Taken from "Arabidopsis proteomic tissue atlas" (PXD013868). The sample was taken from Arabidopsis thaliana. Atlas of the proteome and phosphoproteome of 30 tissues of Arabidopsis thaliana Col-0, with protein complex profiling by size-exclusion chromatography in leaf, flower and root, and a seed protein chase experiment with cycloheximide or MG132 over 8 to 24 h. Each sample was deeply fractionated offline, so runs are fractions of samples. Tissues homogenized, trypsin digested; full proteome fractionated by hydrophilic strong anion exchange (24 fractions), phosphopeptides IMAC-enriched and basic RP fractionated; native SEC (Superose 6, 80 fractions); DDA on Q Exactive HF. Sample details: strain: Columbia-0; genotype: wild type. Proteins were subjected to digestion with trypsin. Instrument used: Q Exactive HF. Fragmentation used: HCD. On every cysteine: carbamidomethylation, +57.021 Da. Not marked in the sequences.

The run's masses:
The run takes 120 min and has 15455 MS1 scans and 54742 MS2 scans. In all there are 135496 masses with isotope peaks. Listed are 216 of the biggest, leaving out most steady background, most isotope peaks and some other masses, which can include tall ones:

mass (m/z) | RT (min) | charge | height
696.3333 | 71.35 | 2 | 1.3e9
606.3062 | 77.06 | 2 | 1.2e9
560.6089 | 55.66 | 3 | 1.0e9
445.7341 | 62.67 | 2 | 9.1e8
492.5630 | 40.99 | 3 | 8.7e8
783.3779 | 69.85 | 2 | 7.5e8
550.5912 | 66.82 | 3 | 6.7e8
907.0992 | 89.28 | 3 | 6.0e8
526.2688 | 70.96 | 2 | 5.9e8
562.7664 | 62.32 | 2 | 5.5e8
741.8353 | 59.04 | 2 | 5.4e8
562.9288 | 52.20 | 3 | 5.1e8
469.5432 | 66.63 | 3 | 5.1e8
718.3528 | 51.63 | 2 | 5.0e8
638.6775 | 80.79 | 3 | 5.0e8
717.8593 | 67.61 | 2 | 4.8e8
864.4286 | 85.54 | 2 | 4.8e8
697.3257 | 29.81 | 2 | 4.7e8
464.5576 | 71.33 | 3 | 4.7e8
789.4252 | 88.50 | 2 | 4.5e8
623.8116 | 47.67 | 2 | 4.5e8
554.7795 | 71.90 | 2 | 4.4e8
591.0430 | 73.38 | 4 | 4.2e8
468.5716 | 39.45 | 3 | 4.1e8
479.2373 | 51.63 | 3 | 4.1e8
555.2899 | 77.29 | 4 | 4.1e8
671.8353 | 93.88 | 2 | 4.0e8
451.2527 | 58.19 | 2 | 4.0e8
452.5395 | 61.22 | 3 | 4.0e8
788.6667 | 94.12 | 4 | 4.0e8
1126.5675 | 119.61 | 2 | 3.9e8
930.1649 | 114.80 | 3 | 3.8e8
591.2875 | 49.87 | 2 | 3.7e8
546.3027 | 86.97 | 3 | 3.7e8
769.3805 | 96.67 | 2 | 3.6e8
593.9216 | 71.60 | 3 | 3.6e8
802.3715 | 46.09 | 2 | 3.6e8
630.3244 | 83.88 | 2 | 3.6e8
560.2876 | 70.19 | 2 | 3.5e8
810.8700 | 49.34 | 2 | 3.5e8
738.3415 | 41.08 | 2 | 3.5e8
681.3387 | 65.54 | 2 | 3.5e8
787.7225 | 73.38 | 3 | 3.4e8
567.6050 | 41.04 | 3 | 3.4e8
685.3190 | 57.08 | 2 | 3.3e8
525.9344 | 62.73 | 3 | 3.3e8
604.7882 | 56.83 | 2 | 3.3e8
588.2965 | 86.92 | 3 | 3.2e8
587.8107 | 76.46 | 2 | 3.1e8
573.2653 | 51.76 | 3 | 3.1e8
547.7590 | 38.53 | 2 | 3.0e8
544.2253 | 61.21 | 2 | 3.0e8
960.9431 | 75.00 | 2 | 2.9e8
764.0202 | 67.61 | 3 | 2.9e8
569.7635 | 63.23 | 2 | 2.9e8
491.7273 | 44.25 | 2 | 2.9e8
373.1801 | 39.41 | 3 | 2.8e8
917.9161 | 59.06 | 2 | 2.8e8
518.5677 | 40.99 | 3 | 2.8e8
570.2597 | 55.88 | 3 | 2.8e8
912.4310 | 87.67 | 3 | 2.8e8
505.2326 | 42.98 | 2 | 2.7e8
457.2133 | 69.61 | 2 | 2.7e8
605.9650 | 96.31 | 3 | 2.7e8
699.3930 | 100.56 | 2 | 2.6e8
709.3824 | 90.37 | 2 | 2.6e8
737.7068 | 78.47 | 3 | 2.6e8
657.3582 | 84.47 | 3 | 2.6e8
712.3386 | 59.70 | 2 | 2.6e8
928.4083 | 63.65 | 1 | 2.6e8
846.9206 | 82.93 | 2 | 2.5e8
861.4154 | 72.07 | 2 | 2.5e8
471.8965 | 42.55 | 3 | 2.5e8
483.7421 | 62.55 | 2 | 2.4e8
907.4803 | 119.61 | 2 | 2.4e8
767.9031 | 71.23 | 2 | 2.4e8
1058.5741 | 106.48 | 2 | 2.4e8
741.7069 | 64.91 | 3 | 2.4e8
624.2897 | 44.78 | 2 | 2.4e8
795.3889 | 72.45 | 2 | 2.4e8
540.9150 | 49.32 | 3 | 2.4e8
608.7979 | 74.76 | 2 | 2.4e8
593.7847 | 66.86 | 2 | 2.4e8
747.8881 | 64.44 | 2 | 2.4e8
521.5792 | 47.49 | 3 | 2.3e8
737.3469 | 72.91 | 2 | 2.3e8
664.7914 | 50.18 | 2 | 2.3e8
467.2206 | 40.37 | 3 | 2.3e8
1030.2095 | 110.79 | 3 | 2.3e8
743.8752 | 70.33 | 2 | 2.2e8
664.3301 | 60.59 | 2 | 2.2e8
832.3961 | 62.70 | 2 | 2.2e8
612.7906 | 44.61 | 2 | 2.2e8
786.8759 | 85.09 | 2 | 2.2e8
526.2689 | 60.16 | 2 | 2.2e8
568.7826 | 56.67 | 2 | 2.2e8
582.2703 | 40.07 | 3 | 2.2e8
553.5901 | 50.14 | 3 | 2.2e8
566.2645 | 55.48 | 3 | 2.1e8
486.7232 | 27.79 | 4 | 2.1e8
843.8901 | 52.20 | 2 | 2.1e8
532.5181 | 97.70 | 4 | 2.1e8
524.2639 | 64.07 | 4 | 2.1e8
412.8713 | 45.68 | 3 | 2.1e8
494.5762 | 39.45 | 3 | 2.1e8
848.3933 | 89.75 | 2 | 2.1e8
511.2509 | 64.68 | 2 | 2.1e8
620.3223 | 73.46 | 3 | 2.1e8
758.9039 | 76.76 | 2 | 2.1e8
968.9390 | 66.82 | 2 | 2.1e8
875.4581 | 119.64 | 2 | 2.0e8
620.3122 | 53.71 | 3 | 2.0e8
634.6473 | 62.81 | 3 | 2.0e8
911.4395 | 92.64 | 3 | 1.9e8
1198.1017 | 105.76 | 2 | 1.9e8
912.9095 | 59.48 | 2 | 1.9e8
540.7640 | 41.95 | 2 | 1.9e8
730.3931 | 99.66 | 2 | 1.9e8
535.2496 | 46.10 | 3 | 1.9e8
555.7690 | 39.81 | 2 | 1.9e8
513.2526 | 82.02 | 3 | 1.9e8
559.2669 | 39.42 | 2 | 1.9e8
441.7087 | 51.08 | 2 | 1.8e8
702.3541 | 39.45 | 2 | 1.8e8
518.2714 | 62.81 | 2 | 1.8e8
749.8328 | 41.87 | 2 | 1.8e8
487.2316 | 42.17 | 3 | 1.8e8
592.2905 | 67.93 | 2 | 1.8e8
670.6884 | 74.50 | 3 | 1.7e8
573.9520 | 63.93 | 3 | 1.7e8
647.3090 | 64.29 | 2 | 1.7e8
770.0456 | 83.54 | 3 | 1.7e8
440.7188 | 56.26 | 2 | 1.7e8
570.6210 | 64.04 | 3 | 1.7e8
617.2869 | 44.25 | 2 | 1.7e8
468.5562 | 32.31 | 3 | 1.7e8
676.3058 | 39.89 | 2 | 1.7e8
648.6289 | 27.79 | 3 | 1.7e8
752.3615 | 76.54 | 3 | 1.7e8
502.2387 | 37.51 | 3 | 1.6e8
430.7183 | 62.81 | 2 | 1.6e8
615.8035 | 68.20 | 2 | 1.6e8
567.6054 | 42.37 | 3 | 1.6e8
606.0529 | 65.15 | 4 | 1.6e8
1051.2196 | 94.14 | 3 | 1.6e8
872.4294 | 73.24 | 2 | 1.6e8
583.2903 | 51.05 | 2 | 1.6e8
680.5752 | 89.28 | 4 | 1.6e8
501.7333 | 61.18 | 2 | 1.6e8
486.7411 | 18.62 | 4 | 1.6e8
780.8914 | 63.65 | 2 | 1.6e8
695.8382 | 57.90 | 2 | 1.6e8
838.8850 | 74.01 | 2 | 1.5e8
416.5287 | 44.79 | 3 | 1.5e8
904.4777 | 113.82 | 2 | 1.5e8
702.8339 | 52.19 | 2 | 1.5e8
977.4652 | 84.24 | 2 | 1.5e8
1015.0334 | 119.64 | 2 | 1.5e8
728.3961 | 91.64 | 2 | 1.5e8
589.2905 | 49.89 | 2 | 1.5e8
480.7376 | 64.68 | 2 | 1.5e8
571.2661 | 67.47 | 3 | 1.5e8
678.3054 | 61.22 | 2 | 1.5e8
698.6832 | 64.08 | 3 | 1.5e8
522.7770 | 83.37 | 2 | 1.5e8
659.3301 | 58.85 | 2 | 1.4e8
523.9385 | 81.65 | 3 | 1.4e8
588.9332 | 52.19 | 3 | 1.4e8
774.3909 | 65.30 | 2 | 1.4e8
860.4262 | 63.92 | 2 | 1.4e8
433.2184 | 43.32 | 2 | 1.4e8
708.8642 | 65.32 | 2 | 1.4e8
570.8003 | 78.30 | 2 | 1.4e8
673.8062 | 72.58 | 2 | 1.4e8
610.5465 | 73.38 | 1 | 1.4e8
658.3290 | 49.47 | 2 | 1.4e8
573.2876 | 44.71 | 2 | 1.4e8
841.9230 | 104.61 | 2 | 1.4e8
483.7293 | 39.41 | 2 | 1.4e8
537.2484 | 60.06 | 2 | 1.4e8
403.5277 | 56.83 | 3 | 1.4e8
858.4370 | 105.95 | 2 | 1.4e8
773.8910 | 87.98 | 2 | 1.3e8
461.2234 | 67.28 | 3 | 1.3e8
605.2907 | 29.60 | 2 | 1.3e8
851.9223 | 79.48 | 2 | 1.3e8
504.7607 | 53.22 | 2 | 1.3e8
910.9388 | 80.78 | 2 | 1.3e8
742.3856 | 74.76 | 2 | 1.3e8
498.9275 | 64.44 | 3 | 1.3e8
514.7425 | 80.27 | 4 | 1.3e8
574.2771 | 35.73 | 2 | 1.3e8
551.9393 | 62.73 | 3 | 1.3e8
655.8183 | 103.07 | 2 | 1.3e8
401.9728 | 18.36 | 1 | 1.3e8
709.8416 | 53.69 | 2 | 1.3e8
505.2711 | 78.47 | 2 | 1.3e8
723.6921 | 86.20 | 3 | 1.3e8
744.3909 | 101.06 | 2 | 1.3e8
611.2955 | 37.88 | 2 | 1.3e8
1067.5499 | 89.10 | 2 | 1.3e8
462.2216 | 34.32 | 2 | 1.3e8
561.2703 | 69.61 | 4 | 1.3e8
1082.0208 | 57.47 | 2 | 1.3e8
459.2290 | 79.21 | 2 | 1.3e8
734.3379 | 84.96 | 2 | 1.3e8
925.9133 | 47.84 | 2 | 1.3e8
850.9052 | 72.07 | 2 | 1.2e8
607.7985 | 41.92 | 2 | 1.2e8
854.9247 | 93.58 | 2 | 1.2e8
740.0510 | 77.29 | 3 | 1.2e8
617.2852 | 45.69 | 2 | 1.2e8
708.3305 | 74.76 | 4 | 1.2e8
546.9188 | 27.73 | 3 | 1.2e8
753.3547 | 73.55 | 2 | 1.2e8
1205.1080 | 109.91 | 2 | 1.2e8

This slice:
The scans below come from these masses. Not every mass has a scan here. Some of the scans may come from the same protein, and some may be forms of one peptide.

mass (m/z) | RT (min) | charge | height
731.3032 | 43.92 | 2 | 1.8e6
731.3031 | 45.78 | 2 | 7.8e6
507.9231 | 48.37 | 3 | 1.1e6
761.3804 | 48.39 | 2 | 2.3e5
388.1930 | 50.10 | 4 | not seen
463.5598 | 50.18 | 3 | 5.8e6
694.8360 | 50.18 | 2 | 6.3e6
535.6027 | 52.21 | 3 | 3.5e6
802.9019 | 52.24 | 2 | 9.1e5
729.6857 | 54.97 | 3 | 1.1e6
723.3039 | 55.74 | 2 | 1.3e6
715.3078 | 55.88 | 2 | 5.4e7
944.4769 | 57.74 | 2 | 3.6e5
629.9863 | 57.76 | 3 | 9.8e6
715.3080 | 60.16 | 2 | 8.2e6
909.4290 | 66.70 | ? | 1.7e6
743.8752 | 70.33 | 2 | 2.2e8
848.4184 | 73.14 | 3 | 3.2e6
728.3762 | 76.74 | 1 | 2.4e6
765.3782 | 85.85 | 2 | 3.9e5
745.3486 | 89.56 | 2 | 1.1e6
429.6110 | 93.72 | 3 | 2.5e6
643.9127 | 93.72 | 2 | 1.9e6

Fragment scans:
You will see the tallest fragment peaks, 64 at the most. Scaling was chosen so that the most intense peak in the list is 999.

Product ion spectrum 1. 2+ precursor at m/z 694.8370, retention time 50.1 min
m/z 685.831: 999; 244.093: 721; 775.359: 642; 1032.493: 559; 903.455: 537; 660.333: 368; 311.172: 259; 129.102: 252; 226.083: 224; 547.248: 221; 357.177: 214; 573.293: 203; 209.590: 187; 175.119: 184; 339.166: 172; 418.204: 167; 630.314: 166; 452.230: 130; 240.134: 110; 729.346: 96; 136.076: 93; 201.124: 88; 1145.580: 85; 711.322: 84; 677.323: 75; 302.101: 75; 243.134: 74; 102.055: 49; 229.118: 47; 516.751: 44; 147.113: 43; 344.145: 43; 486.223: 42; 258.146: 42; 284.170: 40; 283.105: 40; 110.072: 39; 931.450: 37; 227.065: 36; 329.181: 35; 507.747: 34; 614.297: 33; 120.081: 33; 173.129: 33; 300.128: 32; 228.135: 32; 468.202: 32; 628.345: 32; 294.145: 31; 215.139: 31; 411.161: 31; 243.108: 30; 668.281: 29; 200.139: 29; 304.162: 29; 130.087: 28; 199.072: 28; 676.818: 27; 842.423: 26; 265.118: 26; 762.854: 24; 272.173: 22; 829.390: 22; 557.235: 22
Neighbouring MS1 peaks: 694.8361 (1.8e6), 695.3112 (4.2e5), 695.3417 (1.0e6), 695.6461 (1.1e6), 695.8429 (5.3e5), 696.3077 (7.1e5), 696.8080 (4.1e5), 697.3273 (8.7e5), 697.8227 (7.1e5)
Peptide call: ENIEKDIENER
Confidence in the match: 0.99
Other contenders: none in contention
Source protein: Cell division control protein 48 homolog E (CDC48E, Q9LZF6)
Fragment annotation: 102.055: a1 | 175.119: y1 | 200.139: int. NI-CO | 201.124: int. DI-CO | 215.139: int. IE-CO | 226.083: b2-H2O | 227.065: b2-NH3 | 228.135: int. NI | 229.118: int. DI | 240.134: int. EK-H2O | 243.134: int. IE | 244.093: b2 | 258.146: int. EK | 304.162: y2 | 329.181: a3 | 339.166: b3-H2O | 357.177: b3 | 418.204: y3 | 452.230: y7 2+ | 486.223: b4 | 507.747: y8-H2O 2+ | 516.751: y8 2+ | 547.248: y4 | 573.293: y9 2+ | 630.314: y10 2+ | 660.333: y5 | 685.831: prec-H2O 2+ | 711.322: b6-H2O | 729.346: b6 | 775.359: y6 | 842.423: b7 | 903.455: y7 | 1032.493: y8 | 1145.580: y9

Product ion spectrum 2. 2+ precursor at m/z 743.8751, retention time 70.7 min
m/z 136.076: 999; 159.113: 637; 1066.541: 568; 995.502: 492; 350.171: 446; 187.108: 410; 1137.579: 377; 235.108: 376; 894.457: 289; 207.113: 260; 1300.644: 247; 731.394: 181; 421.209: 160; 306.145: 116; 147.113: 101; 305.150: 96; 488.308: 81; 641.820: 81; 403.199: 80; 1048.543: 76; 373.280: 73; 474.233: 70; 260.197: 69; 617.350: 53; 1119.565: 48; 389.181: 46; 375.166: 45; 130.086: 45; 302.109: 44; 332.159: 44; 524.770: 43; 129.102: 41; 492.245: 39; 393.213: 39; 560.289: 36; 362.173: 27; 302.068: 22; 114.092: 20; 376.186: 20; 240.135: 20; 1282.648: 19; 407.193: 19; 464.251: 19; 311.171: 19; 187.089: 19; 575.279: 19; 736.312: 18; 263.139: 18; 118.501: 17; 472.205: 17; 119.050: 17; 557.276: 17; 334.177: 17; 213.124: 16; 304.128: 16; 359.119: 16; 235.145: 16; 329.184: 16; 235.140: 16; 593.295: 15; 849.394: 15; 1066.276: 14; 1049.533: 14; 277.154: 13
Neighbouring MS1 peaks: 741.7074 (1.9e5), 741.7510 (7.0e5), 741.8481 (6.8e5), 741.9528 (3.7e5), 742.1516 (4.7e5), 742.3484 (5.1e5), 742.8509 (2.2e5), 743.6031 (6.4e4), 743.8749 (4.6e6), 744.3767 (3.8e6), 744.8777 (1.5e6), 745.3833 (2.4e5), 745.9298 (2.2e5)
Peptide call: SVYAATYNEDLLK
Confidence in the match: 0.99
Other contenders: none in contention
Source protein: Annexin D2 (ANN2, Q9XEE2)
Fragment annotation: 129.102: y1-H2O | 130.086: y1-NH3 | 136.076: immonium Y | 147.113: y1 | 159.113: a2 | 187.108: b2 | 207.113: int. YA-CO | 235.108: int. YA | 235.145: int. VY-CO | 260.197: y2 | 263.139: int. VY | 306.145: int. YAA | 332.159: b3-H2O | 334.177: int. VYA | 350.171: b3 | 359.119: int. NED | 373.280: y3 | 393.213: a4 | 403.199: b4-H2O | 407.193: int. YAAT | 421.209: b4 | 464.251: a5 | 472.205: int. NEDL | 474.233: b5-H2O | 488.308: y4 | 492.245: b5 | 524.770: y9-H2O 2+ | 560.289: y10-H2O 2+ | 575.279: b6-H2O | 593.295: b6 | 617.350: y5 | 641.820: y11-H2O 2+ | 731.394: y6 | 894.457: y7 | 995.502: y8 | 1066.541: y9 | 1119.565: y10-H2O | 1137.579: y10 | 1300.644: y11

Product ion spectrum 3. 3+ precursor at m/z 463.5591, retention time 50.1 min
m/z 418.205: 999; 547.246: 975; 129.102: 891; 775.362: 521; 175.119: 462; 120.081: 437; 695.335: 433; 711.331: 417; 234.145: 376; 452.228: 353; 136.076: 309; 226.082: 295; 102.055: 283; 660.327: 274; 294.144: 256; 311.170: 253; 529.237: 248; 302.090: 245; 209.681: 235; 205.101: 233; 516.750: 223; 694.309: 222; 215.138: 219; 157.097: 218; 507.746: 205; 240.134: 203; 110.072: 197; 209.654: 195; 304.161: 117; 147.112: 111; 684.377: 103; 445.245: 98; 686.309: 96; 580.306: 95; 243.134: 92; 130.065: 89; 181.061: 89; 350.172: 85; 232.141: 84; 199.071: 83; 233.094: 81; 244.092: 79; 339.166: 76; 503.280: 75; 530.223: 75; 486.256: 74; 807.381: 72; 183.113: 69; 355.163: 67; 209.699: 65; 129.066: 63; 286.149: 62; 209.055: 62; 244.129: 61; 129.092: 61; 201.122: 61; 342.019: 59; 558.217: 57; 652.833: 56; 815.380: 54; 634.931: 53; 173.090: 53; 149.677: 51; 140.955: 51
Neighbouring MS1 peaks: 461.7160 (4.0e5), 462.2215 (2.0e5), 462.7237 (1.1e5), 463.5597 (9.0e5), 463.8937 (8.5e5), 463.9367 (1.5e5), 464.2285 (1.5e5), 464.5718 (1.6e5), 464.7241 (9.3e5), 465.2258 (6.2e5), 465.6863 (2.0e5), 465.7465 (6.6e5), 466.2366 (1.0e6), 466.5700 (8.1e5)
The same neutral mass as scan 1, in a different charge state and at about the same time. The peaks in common include that scan's y1, y2, y3, y4, y5, y6, y7 2+ and y8 2+.
Peptide call: ENIEKDIENER
Confidence in the match: 0.99
Other contenders: none in contention
Source protein: Cell division control protein 48 homolog E (CDC48E, Q9LZF6)
Fragment annotation: 102.055: a1 | 175.119: y1 | 215.138: int. IE-CO | 226.082: b2-H2O | 243.134: int. IE | 244.092: b2 | 244.129: int. KD | 286.149: y2-H2O | 304.161: y2 | 339.166: b3-H2O | 418.205: y3 | 452.228: y7 2+ | 486.256: int. IEKD | 507.746: y8-H2O 2+ | 516.750: y8 2+ | 529.237: y4-H2O | 530.223: y4-NH3 | 547.246: y4 | 660.327: y5 | 711.331: b6-H2O | 775.362: y6

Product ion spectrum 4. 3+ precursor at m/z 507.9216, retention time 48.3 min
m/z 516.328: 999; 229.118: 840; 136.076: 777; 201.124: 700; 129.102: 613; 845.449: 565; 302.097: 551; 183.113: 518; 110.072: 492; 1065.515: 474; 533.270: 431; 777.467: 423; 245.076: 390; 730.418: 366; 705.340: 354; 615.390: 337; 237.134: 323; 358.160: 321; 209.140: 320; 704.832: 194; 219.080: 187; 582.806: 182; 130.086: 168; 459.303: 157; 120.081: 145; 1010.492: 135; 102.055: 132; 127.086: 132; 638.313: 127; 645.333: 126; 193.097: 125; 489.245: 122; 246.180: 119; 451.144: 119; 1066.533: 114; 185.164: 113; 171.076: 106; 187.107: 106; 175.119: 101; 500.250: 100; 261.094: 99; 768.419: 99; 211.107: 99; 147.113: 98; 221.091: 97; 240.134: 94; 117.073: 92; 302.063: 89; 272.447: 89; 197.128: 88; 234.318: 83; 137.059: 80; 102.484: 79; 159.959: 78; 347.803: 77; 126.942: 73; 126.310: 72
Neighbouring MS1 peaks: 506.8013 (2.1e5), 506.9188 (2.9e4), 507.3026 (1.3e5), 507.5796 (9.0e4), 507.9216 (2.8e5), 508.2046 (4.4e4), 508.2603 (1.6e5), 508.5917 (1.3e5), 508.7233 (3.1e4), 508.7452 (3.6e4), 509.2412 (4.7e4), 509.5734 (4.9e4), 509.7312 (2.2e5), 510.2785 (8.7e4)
Peptide call: LDEVGYDDVGGVRK
Confidence in the match: 0.99
Other contenders: none in contention
Source protein: Cell division control protein 48 homolog E (CDC48E, Q9LZF6) (or a close relative)
Fragment annotation: 102.055: immonium E | 129.102: y1-H2O | 130.086: y1-NH3 | 136.076: immonium Y | 147.113: y1 | 193.097: int. GY-CO | 201.124: a2 | 211.107: b2-H2O | 221.091: int. GY | 229.118: b2 | 245.076: int. DE | 358.160: b3 | 451.144: int. GYDD | 459.303: y4 | 516.328: y5 | 533.270: y10 2+ | 582.806: y11 2+ | 615.390: y6 | 638.313: y12-H2O 2+ | 704.832: y13 2+ | 730.418: y7 | 845.449: y8 | 1065.515: y10

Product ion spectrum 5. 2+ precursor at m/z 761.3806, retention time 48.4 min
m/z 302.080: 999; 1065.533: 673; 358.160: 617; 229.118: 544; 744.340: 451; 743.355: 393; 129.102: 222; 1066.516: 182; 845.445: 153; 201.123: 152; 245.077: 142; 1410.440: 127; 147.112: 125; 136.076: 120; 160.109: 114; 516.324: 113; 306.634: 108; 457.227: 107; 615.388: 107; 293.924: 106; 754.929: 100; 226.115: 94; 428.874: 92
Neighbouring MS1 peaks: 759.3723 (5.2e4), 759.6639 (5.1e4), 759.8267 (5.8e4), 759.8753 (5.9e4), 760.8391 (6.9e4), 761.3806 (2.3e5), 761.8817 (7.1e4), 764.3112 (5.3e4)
The same neutral mass as scan 4, in a different charge state and at about the same time. The peaks in common include that scan's b2, b3, y1, y5, y6, y8 and y10.
Peptide call: LDEVGYDDVGGVRK
Confidence in the match: 0.99
Other contenders: none in contention
Source protein: Cell division control protein 48 homolog E (CDC48E, Q9LZF6) (or a close relative)
Fragment annotation: 129.102: y1-H2O | 136.076: immonium Y | 147.112: y1 | 201.123: a2 | 229.118: b2 | 245.077: int. DE | 358.160: b3 | 457.227: b4 | 516.324: y5 | 615.388: y6 | 845.445: y8 | 1065.533: y10

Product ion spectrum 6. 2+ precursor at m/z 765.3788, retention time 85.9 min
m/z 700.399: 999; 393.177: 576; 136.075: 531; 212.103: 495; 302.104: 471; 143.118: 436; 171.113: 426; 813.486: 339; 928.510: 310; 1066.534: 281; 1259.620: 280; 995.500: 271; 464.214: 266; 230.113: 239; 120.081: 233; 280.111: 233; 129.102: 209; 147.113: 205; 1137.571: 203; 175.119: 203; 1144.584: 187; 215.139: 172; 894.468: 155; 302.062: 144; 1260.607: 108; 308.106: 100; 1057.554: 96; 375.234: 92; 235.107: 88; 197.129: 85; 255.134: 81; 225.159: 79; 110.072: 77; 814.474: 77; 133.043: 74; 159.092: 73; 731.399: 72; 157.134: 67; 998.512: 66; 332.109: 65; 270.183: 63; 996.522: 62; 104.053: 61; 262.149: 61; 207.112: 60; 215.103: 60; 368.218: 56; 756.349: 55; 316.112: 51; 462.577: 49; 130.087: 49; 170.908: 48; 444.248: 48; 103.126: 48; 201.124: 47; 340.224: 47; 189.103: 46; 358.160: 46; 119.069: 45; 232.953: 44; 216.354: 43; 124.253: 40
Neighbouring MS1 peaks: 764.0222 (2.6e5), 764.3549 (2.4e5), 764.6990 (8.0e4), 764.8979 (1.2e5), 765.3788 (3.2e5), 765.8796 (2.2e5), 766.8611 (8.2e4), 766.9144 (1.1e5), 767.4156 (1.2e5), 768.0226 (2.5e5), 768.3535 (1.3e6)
Relative to scan 2, the neutral mass is about 43.01 Da heavier. Shared peaks include scan 2's y1, y6, y7, y8, y9 and y10. Shifted by that mass: scan 2's b2 to 230.113, b3 to 393.177, b4 to 464.214.
Peptide call: [+43.0058]-SVYAATYNEDLLK
Confidence in the match: 0.90
Other contenders: none in contention
Source protein: Annexin D2 (ANN2, Q9XEE2)
Fragment annotation: 129.102: y1-H2O | 130.087: y1-NH3 | 136.075: immonium Y | 147.113: y1 | 212.103: b2-H2O | 230.113: b2 | 358.160: int. EDL | 393.177: b3 | 464.214: b4 | 731.399: y6 | 894.468: y7 | 995.500: y8 | 1066.534: y9 | 1137.571: y10

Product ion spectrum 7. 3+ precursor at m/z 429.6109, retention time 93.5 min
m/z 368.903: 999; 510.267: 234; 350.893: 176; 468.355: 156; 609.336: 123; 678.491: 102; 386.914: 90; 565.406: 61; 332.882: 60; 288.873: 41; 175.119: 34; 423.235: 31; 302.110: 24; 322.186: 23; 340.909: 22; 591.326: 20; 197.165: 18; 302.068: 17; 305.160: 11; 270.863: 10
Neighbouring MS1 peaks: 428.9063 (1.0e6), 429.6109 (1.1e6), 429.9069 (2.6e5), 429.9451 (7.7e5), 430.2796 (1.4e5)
Peptide call: KLLLPLVSTFR
Confidence in the match: 0.99
Other contenders: none in contention
Source protein: Annexin D2 (ANN2, Q9XEE2)
Fragment annotation: 175.119: y1 | 305.160: y2-NH3 | 322.186: y2 | 386.914: y10 3+ | 423.235: y3 | 468.355: b4 | 510.267: y4 | 565.406: b5 | 591.326: y5-H2O | 609.336: y5 | 678.491: b6

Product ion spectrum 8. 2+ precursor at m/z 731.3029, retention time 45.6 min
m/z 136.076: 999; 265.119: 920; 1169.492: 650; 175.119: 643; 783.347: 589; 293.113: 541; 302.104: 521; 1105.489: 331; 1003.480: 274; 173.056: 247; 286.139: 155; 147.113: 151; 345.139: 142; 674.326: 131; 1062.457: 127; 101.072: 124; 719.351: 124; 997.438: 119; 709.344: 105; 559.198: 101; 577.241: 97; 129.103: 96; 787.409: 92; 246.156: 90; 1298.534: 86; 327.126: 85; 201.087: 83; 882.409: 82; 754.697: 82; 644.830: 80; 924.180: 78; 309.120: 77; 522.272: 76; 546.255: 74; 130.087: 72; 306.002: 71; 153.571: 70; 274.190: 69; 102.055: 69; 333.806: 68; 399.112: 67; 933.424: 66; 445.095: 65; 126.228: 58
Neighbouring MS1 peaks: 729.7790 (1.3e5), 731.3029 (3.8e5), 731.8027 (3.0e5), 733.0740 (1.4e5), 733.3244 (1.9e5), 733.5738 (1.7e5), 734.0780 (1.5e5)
Peptide call: YEGDDVNM[+15.9949]M[+31.9898]LAR
Confidence in the match: 0.90
Other contenders: none in contention
Source protein: Annexin D2 (ANN2, Q9XEE2)
Fragment annotation: 102.055: immonium E | 136.076: immonium Y | 173.056: int. GD | 175.119: y1 | 246.156: y2 | 265.119: a2 | 293.113: b2 | 522.272: y4 | 719.351: y6-CH4SO | 783.347: y6 | 882.409: y7 | 997.438: y8 | 1105.489: y10-CH4SO | 1169.492: y10 | 1298.534: y11

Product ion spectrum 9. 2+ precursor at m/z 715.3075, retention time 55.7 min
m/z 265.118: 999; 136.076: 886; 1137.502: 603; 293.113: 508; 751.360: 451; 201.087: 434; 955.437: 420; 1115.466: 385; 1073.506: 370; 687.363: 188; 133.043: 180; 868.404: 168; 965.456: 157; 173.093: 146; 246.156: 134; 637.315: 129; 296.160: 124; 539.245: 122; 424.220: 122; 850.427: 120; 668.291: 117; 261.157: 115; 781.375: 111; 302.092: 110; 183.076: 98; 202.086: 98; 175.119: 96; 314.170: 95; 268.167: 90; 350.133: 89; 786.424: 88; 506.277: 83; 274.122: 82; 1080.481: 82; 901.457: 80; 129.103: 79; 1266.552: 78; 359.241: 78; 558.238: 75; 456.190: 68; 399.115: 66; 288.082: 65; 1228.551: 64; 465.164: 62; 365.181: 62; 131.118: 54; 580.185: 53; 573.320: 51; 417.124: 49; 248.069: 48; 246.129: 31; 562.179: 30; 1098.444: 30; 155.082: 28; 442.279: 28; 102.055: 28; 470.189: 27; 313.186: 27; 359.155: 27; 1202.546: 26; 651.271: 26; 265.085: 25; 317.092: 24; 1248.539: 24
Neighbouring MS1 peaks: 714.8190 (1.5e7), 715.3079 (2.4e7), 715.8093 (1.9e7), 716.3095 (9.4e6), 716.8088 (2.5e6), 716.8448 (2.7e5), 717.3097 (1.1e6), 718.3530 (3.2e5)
Relative to scan 8, the neutral mass is about 31.99 Da lighter. Recurring here: that scan's b2, y1 and y2. Shifted by that mass: that scan's y6 to 751.360, y7 to 850.427, y8 to 965.456, y10 to 1137.502, y11 to 1266.552.
Peptide call: YEGDDVNMM[+15.9949]LAR
Confidence in the match: 0.95
Other contenders: none in contention
Source protein: Annexin D2 (ANN2, Q9XEE2)
Fragment annotation: 102.055: immonium E | 136.076: immonium Y | 175.119: y1 | 246.156: y2 | 265.118: a2 | 288.082: int. GDD | 293.113: b2 | 350.133: b3 | 359.241: y3 | 417.124: int. EGDD | 442.279: y4-CH4SO | 465.164: b4 | 506.277: y4 | 562.179: b5-H2O | 573.320: y5-CH4SO | 580.185: b5 | 637.315: y5 | 687.363: y6-CH4SO | 751.360: y6 | 850.427: y7 | 901.457: y8-CH4SO | 965.456: y8 | 1073.506: y10-CH4SO | 1080.481: y9 | 1137.502: y10 | 1202.546: y11-CH4SO | 1248.539: y11-H2O | 1266.552: y11
Probably co-isolated: EAICSSLEDYNK/2 at m/z 714.82, with 201.087: b2 | 261.157: y2 | 314.170: b3 | 424.220: y3 | 539.245: y4 | 668.291: y5 | 781.375: y6 | 868.404: y7 | 955.437: y8 | 1115.466: y9 | 1228.551: y10

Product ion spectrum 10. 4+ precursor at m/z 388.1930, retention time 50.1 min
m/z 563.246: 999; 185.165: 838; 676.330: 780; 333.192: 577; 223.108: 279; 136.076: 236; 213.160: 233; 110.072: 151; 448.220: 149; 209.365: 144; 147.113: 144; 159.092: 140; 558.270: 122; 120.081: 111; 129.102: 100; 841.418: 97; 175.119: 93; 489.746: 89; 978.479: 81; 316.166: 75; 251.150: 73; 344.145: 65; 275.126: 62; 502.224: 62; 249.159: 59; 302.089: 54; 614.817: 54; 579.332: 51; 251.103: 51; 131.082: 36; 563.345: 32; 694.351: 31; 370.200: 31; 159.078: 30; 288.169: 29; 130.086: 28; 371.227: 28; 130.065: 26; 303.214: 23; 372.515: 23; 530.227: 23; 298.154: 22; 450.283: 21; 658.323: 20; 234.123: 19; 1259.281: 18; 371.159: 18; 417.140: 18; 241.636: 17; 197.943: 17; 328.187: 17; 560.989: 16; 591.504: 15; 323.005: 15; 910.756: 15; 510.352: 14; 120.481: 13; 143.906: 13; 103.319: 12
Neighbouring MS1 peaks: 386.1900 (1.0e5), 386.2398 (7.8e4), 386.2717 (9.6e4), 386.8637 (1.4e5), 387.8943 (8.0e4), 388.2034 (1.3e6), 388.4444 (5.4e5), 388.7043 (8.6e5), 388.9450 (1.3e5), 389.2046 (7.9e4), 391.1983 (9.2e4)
Peptide call: ASYLHHFDEFKR
Confidence in the match: 0.99
Other contenders: none in contention
Source protein: Mitochondrial outer membrane protein porin 2 (VDAC2, Q9FJX3)
Fragment annotation: 110.072: immonium H | 120.081: immonium F | 131.082: a2 | 136.076: immonium Y | 159.078: b2 | 175.119: y1 | 303.214: y2 | 372.515: y8 3+ | 450.283: y3 | 489.746: y7 2+ | 558.270: y8 2+ | 579.332: y4 | 614.817: y9 2+ | 676.330: y5-H2O | 694.351: y5 | 841.418: y6 | 978.479: y7

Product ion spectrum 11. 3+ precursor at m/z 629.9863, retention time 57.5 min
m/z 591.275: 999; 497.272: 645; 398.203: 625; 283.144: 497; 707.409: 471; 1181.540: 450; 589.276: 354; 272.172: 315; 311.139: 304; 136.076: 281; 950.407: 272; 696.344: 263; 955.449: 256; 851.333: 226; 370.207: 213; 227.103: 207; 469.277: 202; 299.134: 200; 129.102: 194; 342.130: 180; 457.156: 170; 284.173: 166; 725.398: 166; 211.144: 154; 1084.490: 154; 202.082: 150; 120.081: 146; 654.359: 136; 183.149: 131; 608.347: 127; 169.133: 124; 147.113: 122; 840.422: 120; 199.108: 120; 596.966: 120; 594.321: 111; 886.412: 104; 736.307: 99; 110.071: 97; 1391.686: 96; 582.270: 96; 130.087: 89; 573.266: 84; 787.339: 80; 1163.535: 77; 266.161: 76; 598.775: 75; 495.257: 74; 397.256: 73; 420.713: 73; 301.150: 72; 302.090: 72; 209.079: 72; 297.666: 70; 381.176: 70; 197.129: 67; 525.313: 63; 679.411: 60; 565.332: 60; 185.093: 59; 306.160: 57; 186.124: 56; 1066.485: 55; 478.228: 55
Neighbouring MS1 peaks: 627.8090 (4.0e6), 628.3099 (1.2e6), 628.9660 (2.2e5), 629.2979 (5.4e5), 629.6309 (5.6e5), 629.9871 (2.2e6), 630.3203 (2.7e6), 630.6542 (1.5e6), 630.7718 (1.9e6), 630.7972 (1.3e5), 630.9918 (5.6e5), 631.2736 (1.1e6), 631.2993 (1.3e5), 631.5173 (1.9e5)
Peptide call: VPSNVPLPEDDAEQLHK
Confidence in the match: 0.98
Other contenders: none in contention
Source protein: Annexin D2 (ANN2, Q9XEE2)
Fragment annotation: 110.071: immonium H | 129.102: y1-H2O | 130.087: y1-NH3 | 147.113: y1 | 169.133: a2 | 183.149: int. PL-CO | 185.093: int. PS | 197.129: b2 | 199.108: int. PE-CO | 202.082: int. SN | 211.144: int. PL | 227.103: int. PE | 266.161: y2-H2O | 284.173: y2 | 299.134: int. PSN | 301.150: int. SNV | 342.130: int. PED | 370.207: a4 | 381.176: b4-NH3 | 397.256: y3 | 398.203: b4 | 420.713: y7 2+ | 457.156: int. PEDD | 469.277: a5 | 478.228: y8 2+ | 495.257: int. PSNVP | 497.272: b5 | 525.313: y4 | 582.270: y10-H2O 2+ | 591.275: y10 2+ | 594.321: b6 | 596.966: y16 3+ | 654.359: y5 | 679.411: a7 | 696.344: y12 2+ | 707.409: b7 | 725.398: y6 | 840.422: y7 | 955.449: y8 | 1066.485: y9-H2O | 1084.490: y9 | 1181.540: y10 | 1391.686: y12
Probably co-isolated: YFVDM[+15.9949]PGEMR/2 at m/z 630.77, with 306.160: y2 | 311.139: b2 | 589.276: y5 | 736.307: y6 | 851.333: y7 | 950.407: y8

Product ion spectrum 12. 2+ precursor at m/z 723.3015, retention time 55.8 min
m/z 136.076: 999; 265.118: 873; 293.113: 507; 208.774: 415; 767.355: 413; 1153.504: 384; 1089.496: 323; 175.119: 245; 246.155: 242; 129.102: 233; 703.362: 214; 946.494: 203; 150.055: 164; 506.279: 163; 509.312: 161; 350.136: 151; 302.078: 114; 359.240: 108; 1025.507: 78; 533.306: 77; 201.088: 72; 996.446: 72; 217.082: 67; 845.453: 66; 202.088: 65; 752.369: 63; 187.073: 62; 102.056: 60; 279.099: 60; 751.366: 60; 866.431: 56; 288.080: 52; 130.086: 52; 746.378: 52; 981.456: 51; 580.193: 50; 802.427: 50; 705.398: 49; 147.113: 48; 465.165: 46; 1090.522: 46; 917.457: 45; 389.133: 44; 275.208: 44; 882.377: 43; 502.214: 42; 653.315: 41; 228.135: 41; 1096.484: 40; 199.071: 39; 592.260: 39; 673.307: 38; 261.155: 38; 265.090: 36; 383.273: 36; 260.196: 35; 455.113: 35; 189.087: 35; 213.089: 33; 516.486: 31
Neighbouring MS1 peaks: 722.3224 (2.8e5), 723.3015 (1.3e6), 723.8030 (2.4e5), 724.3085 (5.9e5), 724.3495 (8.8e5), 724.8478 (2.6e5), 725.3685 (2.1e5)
Relative to scan 9, this peptide measures about 15.99 Da heavier. Recurring here: that scan's b2, b3, b4, b5, y1, y2, y3 and y4. Shifted by that mass: that scan's y5 to 653.315, y6 to 767.355, y7 to 866.431, y8 to 981.456, y9 to 1096.484.
Peptide call: YEGDDVNM[+15.9949]M[+15.9949]LAR
Confidence in the match: 0.90
Other contenders: none in contention
Source protein: Annexin D2 (ANN2, Q9XEE2)
Fragment annotation: 102.056: immonium E | 136.076: immonium Y | 175.119: y1 | 187.073: int. EG | 246.155: y2 | 265.118: a2 | 293.113: b2 | 350.136: b3 | 359.240: y3 | 465.165: b4 | 506.279: y4 | 580.193: b5 | 653.315: y5 | 703.362: y6-CH4SO | 767.355: y6 | 802.427: y7-CH4SO | 866.431: y7 | 917.457: y8-CH4SO | 981.456: y8 | 1096.484: y9 | 1153.504: y10

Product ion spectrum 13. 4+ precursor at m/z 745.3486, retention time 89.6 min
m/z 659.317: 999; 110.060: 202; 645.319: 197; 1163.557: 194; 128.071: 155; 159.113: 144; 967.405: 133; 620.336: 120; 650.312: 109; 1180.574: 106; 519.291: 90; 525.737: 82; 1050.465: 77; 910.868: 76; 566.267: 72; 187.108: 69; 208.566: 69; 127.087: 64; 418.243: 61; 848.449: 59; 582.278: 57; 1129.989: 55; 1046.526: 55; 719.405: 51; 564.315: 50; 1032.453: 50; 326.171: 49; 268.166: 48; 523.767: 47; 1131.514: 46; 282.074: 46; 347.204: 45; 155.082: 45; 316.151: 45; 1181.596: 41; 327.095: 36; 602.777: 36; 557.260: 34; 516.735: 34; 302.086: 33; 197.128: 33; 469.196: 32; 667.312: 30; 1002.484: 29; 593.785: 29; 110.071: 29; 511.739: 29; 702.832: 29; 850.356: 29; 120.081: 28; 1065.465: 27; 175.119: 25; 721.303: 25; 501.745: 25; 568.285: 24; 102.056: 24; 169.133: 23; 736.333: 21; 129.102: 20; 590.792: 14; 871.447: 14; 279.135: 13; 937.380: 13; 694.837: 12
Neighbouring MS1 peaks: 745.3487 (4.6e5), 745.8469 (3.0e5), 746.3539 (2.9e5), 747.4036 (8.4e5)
Peptide call: SSTSMHDALMEFSGHSDIPVEVTTAATR isolated at M+1
Confidence in the match: 0.90
Other contenders: none in contention
Source protein: GYF domain-containing protein (At1g27430, F4HSW8)
Fragment annotation: 102.056: immonium E | 110.071: immonium H | 120.081: immonium F | 175.119: y1 | 347.204: y3 | 418.243: y4 | 519.291: y5 | 620.336: y6 | 719.405: y7 | 848.449: y8 | 910.868: b17 2+ | 967.405: b18 2+ | 1065.465: b20 2+ | 1129.989: b21 2+

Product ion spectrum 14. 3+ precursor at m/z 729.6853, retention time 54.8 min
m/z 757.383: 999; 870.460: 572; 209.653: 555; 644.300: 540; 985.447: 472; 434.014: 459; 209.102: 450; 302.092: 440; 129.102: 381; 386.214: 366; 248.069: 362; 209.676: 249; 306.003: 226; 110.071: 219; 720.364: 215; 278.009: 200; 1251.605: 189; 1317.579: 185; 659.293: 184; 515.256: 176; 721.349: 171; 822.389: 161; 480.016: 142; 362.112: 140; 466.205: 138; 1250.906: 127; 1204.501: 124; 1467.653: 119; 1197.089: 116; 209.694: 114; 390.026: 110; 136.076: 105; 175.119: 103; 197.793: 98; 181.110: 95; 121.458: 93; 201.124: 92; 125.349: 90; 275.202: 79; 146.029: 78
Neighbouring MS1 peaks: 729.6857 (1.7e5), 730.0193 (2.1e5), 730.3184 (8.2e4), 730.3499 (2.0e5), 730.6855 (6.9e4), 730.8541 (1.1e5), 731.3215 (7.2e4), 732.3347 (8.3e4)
Peptide call: KEEPDETSSSNIILEEPNR
Confidence in the match: 0.90
Other contenders: none in contention
Source protein: VLRF1 domain-containing protein (At1g01930, A0A178WFV1)
Fragment annotation: 175.119: y1 | 386.214: y3 | 515.256: y4 | 644.300: y5 | 659.293: b12 2+ | 757.383: y6 | 870.460: y7 | 1204.501: b11 | 1317.579: b12

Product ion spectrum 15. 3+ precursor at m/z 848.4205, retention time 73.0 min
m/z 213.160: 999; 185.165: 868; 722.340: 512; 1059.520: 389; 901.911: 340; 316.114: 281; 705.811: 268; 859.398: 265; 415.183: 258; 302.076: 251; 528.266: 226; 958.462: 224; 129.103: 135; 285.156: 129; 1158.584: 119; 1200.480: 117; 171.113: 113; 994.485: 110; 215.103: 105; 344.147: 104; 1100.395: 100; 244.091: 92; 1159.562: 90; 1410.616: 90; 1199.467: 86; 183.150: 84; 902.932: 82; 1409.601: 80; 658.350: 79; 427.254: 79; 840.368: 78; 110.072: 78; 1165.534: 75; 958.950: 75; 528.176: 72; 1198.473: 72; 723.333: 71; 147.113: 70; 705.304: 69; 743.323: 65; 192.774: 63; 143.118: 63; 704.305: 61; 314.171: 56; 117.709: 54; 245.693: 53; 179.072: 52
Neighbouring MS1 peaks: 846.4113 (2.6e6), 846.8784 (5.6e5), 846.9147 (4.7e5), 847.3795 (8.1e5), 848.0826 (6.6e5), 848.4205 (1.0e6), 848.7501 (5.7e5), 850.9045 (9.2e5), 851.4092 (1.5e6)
Peptide call: LVVDEAINDDNSVVSLHPTTM[+15.9949]EK isolated at M+1
Confidence in the match: 0.90
Other contenders: none in contention
Source protein: Cell division control protein 48 homolog E (CDC48E, Q9LZF6)
Fragment annotation: 110.072: immonium H | 129.103: y1-H2O | 147.113: y1 | 185.165: a2 | 213.160: b2 | 215.103: int. VD | 314.171: int. VVD | 316.114: int. DEA | 344.147: int. VDE | 415.183: int. VDEA | 427.254: b4 | 705.304: y6-NH3 | 722.340: y6 | 859.398: y7 | 901.911: y16 2+ | 958.462: y17 2+ | 1059.520: y9 | 1158.584: y10 | 1165.534: y21 2+

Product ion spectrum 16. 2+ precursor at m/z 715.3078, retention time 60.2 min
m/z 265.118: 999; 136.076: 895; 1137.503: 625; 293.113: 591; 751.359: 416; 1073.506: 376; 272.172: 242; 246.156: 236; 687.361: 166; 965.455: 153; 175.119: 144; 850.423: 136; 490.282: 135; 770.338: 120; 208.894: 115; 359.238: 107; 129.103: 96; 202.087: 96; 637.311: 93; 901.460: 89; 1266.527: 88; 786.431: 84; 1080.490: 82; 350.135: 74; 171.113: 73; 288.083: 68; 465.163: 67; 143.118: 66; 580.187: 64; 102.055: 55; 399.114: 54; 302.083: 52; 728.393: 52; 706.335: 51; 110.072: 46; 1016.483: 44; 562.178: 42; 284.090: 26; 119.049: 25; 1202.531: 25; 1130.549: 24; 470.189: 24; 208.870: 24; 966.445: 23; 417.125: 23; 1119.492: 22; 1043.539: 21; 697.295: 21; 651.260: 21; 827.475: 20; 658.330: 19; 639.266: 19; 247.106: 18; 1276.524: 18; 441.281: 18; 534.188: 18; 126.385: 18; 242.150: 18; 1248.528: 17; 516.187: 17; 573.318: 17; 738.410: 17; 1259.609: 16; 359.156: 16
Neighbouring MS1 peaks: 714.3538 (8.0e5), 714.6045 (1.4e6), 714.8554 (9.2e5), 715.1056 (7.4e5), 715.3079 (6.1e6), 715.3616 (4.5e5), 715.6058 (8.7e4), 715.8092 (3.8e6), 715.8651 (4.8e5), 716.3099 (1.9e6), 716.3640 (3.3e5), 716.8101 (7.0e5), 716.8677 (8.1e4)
The same precursor as scan 9, but 5 min later. A modification may sit on another residue here, which would move the fragments between the two sites. Shared peaks include scan 9's y2, y3, y5, y6, y7, y8, y9 and y10.
Peptide call: YEGDDVNM[+15.9949]MLAR
Confidence in the match: 0.98
Other contenders: none in contention
Source protein: Annexin D2 (ANN2, Q9XEE2)
Fragment annotation: 102.055: immonium E | 136.076: immonium Y | 175.119: y1 | 246.156: y2 | 265.118: a2 | 288.083: int. GDD | 293.113: b2 | 350.135: b3 | 359.238: y3 | 417.125: int. EGDD | 465.163: b4 | 490.282: y4 | 562.178: b5-H2O | 573.318: y5-CH4SO | 580.187: b5 | 637.311: y5 | 687.361: y6-CH4SO | 751.359: y6 | 786.431: y7-CH4SO | 850.423: y7 | 901.460: y8-CH4SO | 965.455: y8 | 1016.483: y9-CH4SO | 1073.506: y10-CH4SO | 1080.490: y9 | 1119.492: y10-H2O | 1137.503: y10 | 1248.528: y11-H2O

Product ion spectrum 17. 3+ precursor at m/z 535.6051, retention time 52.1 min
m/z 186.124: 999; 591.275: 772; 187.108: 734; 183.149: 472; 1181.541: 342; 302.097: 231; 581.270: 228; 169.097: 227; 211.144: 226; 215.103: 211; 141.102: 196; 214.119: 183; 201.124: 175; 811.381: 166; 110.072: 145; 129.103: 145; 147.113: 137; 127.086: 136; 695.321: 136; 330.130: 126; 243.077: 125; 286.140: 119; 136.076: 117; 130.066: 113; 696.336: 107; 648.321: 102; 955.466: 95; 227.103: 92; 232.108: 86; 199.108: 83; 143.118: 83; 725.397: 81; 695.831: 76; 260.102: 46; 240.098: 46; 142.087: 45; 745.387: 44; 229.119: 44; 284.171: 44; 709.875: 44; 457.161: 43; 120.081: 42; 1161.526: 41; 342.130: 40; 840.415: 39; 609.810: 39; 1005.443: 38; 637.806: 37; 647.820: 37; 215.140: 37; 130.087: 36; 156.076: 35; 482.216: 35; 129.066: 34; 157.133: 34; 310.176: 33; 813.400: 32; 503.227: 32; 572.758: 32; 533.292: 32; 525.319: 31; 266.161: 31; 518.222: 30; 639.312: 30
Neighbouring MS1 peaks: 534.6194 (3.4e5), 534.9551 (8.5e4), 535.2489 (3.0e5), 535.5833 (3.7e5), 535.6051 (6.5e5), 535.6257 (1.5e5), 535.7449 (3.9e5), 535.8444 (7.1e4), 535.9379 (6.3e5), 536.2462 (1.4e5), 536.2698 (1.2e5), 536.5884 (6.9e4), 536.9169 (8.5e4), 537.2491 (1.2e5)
Against scan 11, the neutral mass is about 283.14 Da lighter. Recurring here: scan 11's y2, y4, y6, y7, y8, y10, y10 2+ and y12 2+.
Peptide call: NVPLPEDDAEQLHK
Confidence in the match: 0.99
Other contenders: none in contention
Source protein: Annexin D2 (ANN2, Q9XEE2)
Fragment annotation: 110.072: immonium H | 129.103: y1-H2O | 130.087: y1-NH3 | 147.113: y1 | 186.124: a2 | 214.119: b2 | 266.161: y2-H2O | 284.171: y2 | 302.097: int. DDA | 342.130: int. PED | 525.319: y4 | 591.275: y10 2+ | 639.312: y11-NH3 2+ | 647.820: y11 2+ | 696.336: y12 2+ | 725.397: y6 | 840.415: y7 | 955.466: y8 | 1181.541: y10

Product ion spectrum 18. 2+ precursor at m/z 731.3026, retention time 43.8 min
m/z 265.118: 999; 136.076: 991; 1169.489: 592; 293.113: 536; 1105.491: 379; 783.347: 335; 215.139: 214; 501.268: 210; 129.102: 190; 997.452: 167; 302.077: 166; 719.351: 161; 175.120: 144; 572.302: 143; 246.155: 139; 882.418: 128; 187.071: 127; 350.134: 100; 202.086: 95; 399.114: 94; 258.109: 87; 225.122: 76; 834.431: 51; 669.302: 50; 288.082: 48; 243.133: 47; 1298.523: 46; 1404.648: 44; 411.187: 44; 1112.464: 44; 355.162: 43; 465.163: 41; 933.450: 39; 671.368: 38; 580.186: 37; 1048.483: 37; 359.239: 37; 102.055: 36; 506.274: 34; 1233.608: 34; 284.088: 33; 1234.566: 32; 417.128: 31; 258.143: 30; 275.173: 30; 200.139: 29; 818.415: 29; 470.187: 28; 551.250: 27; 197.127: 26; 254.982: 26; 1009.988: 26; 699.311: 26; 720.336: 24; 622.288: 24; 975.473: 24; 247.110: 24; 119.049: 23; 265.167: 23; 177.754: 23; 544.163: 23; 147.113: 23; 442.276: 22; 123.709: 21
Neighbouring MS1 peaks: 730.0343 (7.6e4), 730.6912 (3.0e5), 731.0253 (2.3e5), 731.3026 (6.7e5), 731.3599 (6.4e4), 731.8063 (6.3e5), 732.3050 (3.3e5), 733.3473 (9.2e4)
The same precursor as scan 8, but 2 min earlier. A modification may sit on another residue here, which would move the fragments between the two sites. Shared peaks include scan 8's b2, y1, y2, y6, y7, y8, y10 and y11.
Peptide call: YEGDDVNM[+31.9898]M[+15.9949]LAR
Confidence in the match: 0.90
Other contenders: none in contention
Source protein: Annexin D2 (ANN2, Q9XEE2)
Fragment annotation: 102.055: immonium E | 136.076: immonium Y | 175.120: y1 | 187.071: int. EG | 246.155: y2 | 265.118: a2 | 288.082: int. GDD | 293.113: b2 | 350.134: b3 | 359.239: y3 | 442.276: y4-CH4SO | 465.163: b4 | 506.274: y4 | 580.186: b5 | 669.302: y5 | 719.351: y6-CH4SO | 783.347: y6 | 818.415: y7-CH4SO | 882.418: y7 | 997.452: y8 | 1105.491: y10-CH4SO | 1112.464: y9 | 1169.489: y10 | 1298.523: y11

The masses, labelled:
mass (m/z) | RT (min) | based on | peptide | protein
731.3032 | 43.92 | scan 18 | YEGDDVNM[+31.9898]M[+15.9949]LAR | ANN2
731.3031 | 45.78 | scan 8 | YEGDDVNM[+15.9949]M[+31.9898]LAR | ANN2
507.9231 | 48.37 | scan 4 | LDEVGYDDVGGVRK | CDC48E (or a close relative)
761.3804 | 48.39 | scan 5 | LDEVGYDDVGGVRK | CDC48E (or a close relative)
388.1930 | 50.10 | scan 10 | ASYLHHFDEFKR | VDAC2
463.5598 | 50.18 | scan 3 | ENIEKDIENER | CDC48E
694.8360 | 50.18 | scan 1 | ENIEKDIENER | CDC48E
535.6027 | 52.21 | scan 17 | NVPLPEDDAEQLHK | ANN2
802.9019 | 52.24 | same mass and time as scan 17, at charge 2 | NVPLPEDDAEQLHK | ANN2
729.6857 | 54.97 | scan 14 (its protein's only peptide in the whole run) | KEEPDETSSSNIILEEPNR | VLRF1 domain-containing protein (A0A178WFV1) (rests on one peptide)
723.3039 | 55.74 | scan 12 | YEGDDVNM[+15.9949]M[+15.9949]LAR | ANN2
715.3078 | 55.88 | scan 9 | YEGDDVNMM[+15.9949]LAR | ANN2
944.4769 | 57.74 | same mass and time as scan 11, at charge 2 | VPSNVPLPEDDAEQLHK | ANN2
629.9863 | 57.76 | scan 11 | VPSNVPLPEDDAEQLHK | ANN2
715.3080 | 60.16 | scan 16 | YEGDDVNM[+15.9949]MLAR | ANN2
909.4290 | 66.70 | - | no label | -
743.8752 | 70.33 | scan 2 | SVYAATYNEDLLK | ANN2
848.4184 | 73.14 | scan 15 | LVVDEAINDDNSVVSLHPTTM[+15.9949]EK isolated at M+1 | CDC48E
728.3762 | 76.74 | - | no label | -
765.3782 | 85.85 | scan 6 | [+43.0058]-SVYAATYNEDLLK | ANN2
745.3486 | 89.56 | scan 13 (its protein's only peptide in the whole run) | SSTSMHDALMEFSGHSDIPVEVTTAATR isolated at M+1 | GYF domain-containing protein (F4HSW8) (rests on one peptide)
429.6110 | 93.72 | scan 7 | KLLLPLVSTFR | ANN2
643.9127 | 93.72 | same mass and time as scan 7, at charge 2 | KLLLPLVSTFR | ANN2

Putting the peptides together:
- Scans 1, 3, 4, 5 and 15: 3 peptides of Cell division control protein 48 homolog E (CDC48E, Q9LZF6). These scans cover residues 30-52, 201-214 and 704-714 of its 810 residues. 1 of the peptides could also come from a close relative.
- Scans 2, 6, 7, 8, 9, 11, 12, 16, 17 and 18: 5 peptides of Annexin D2 (ANN2, Q9XEE2). These scans cover residues 6-22, 51-63 and 147-169 of its 317 residues.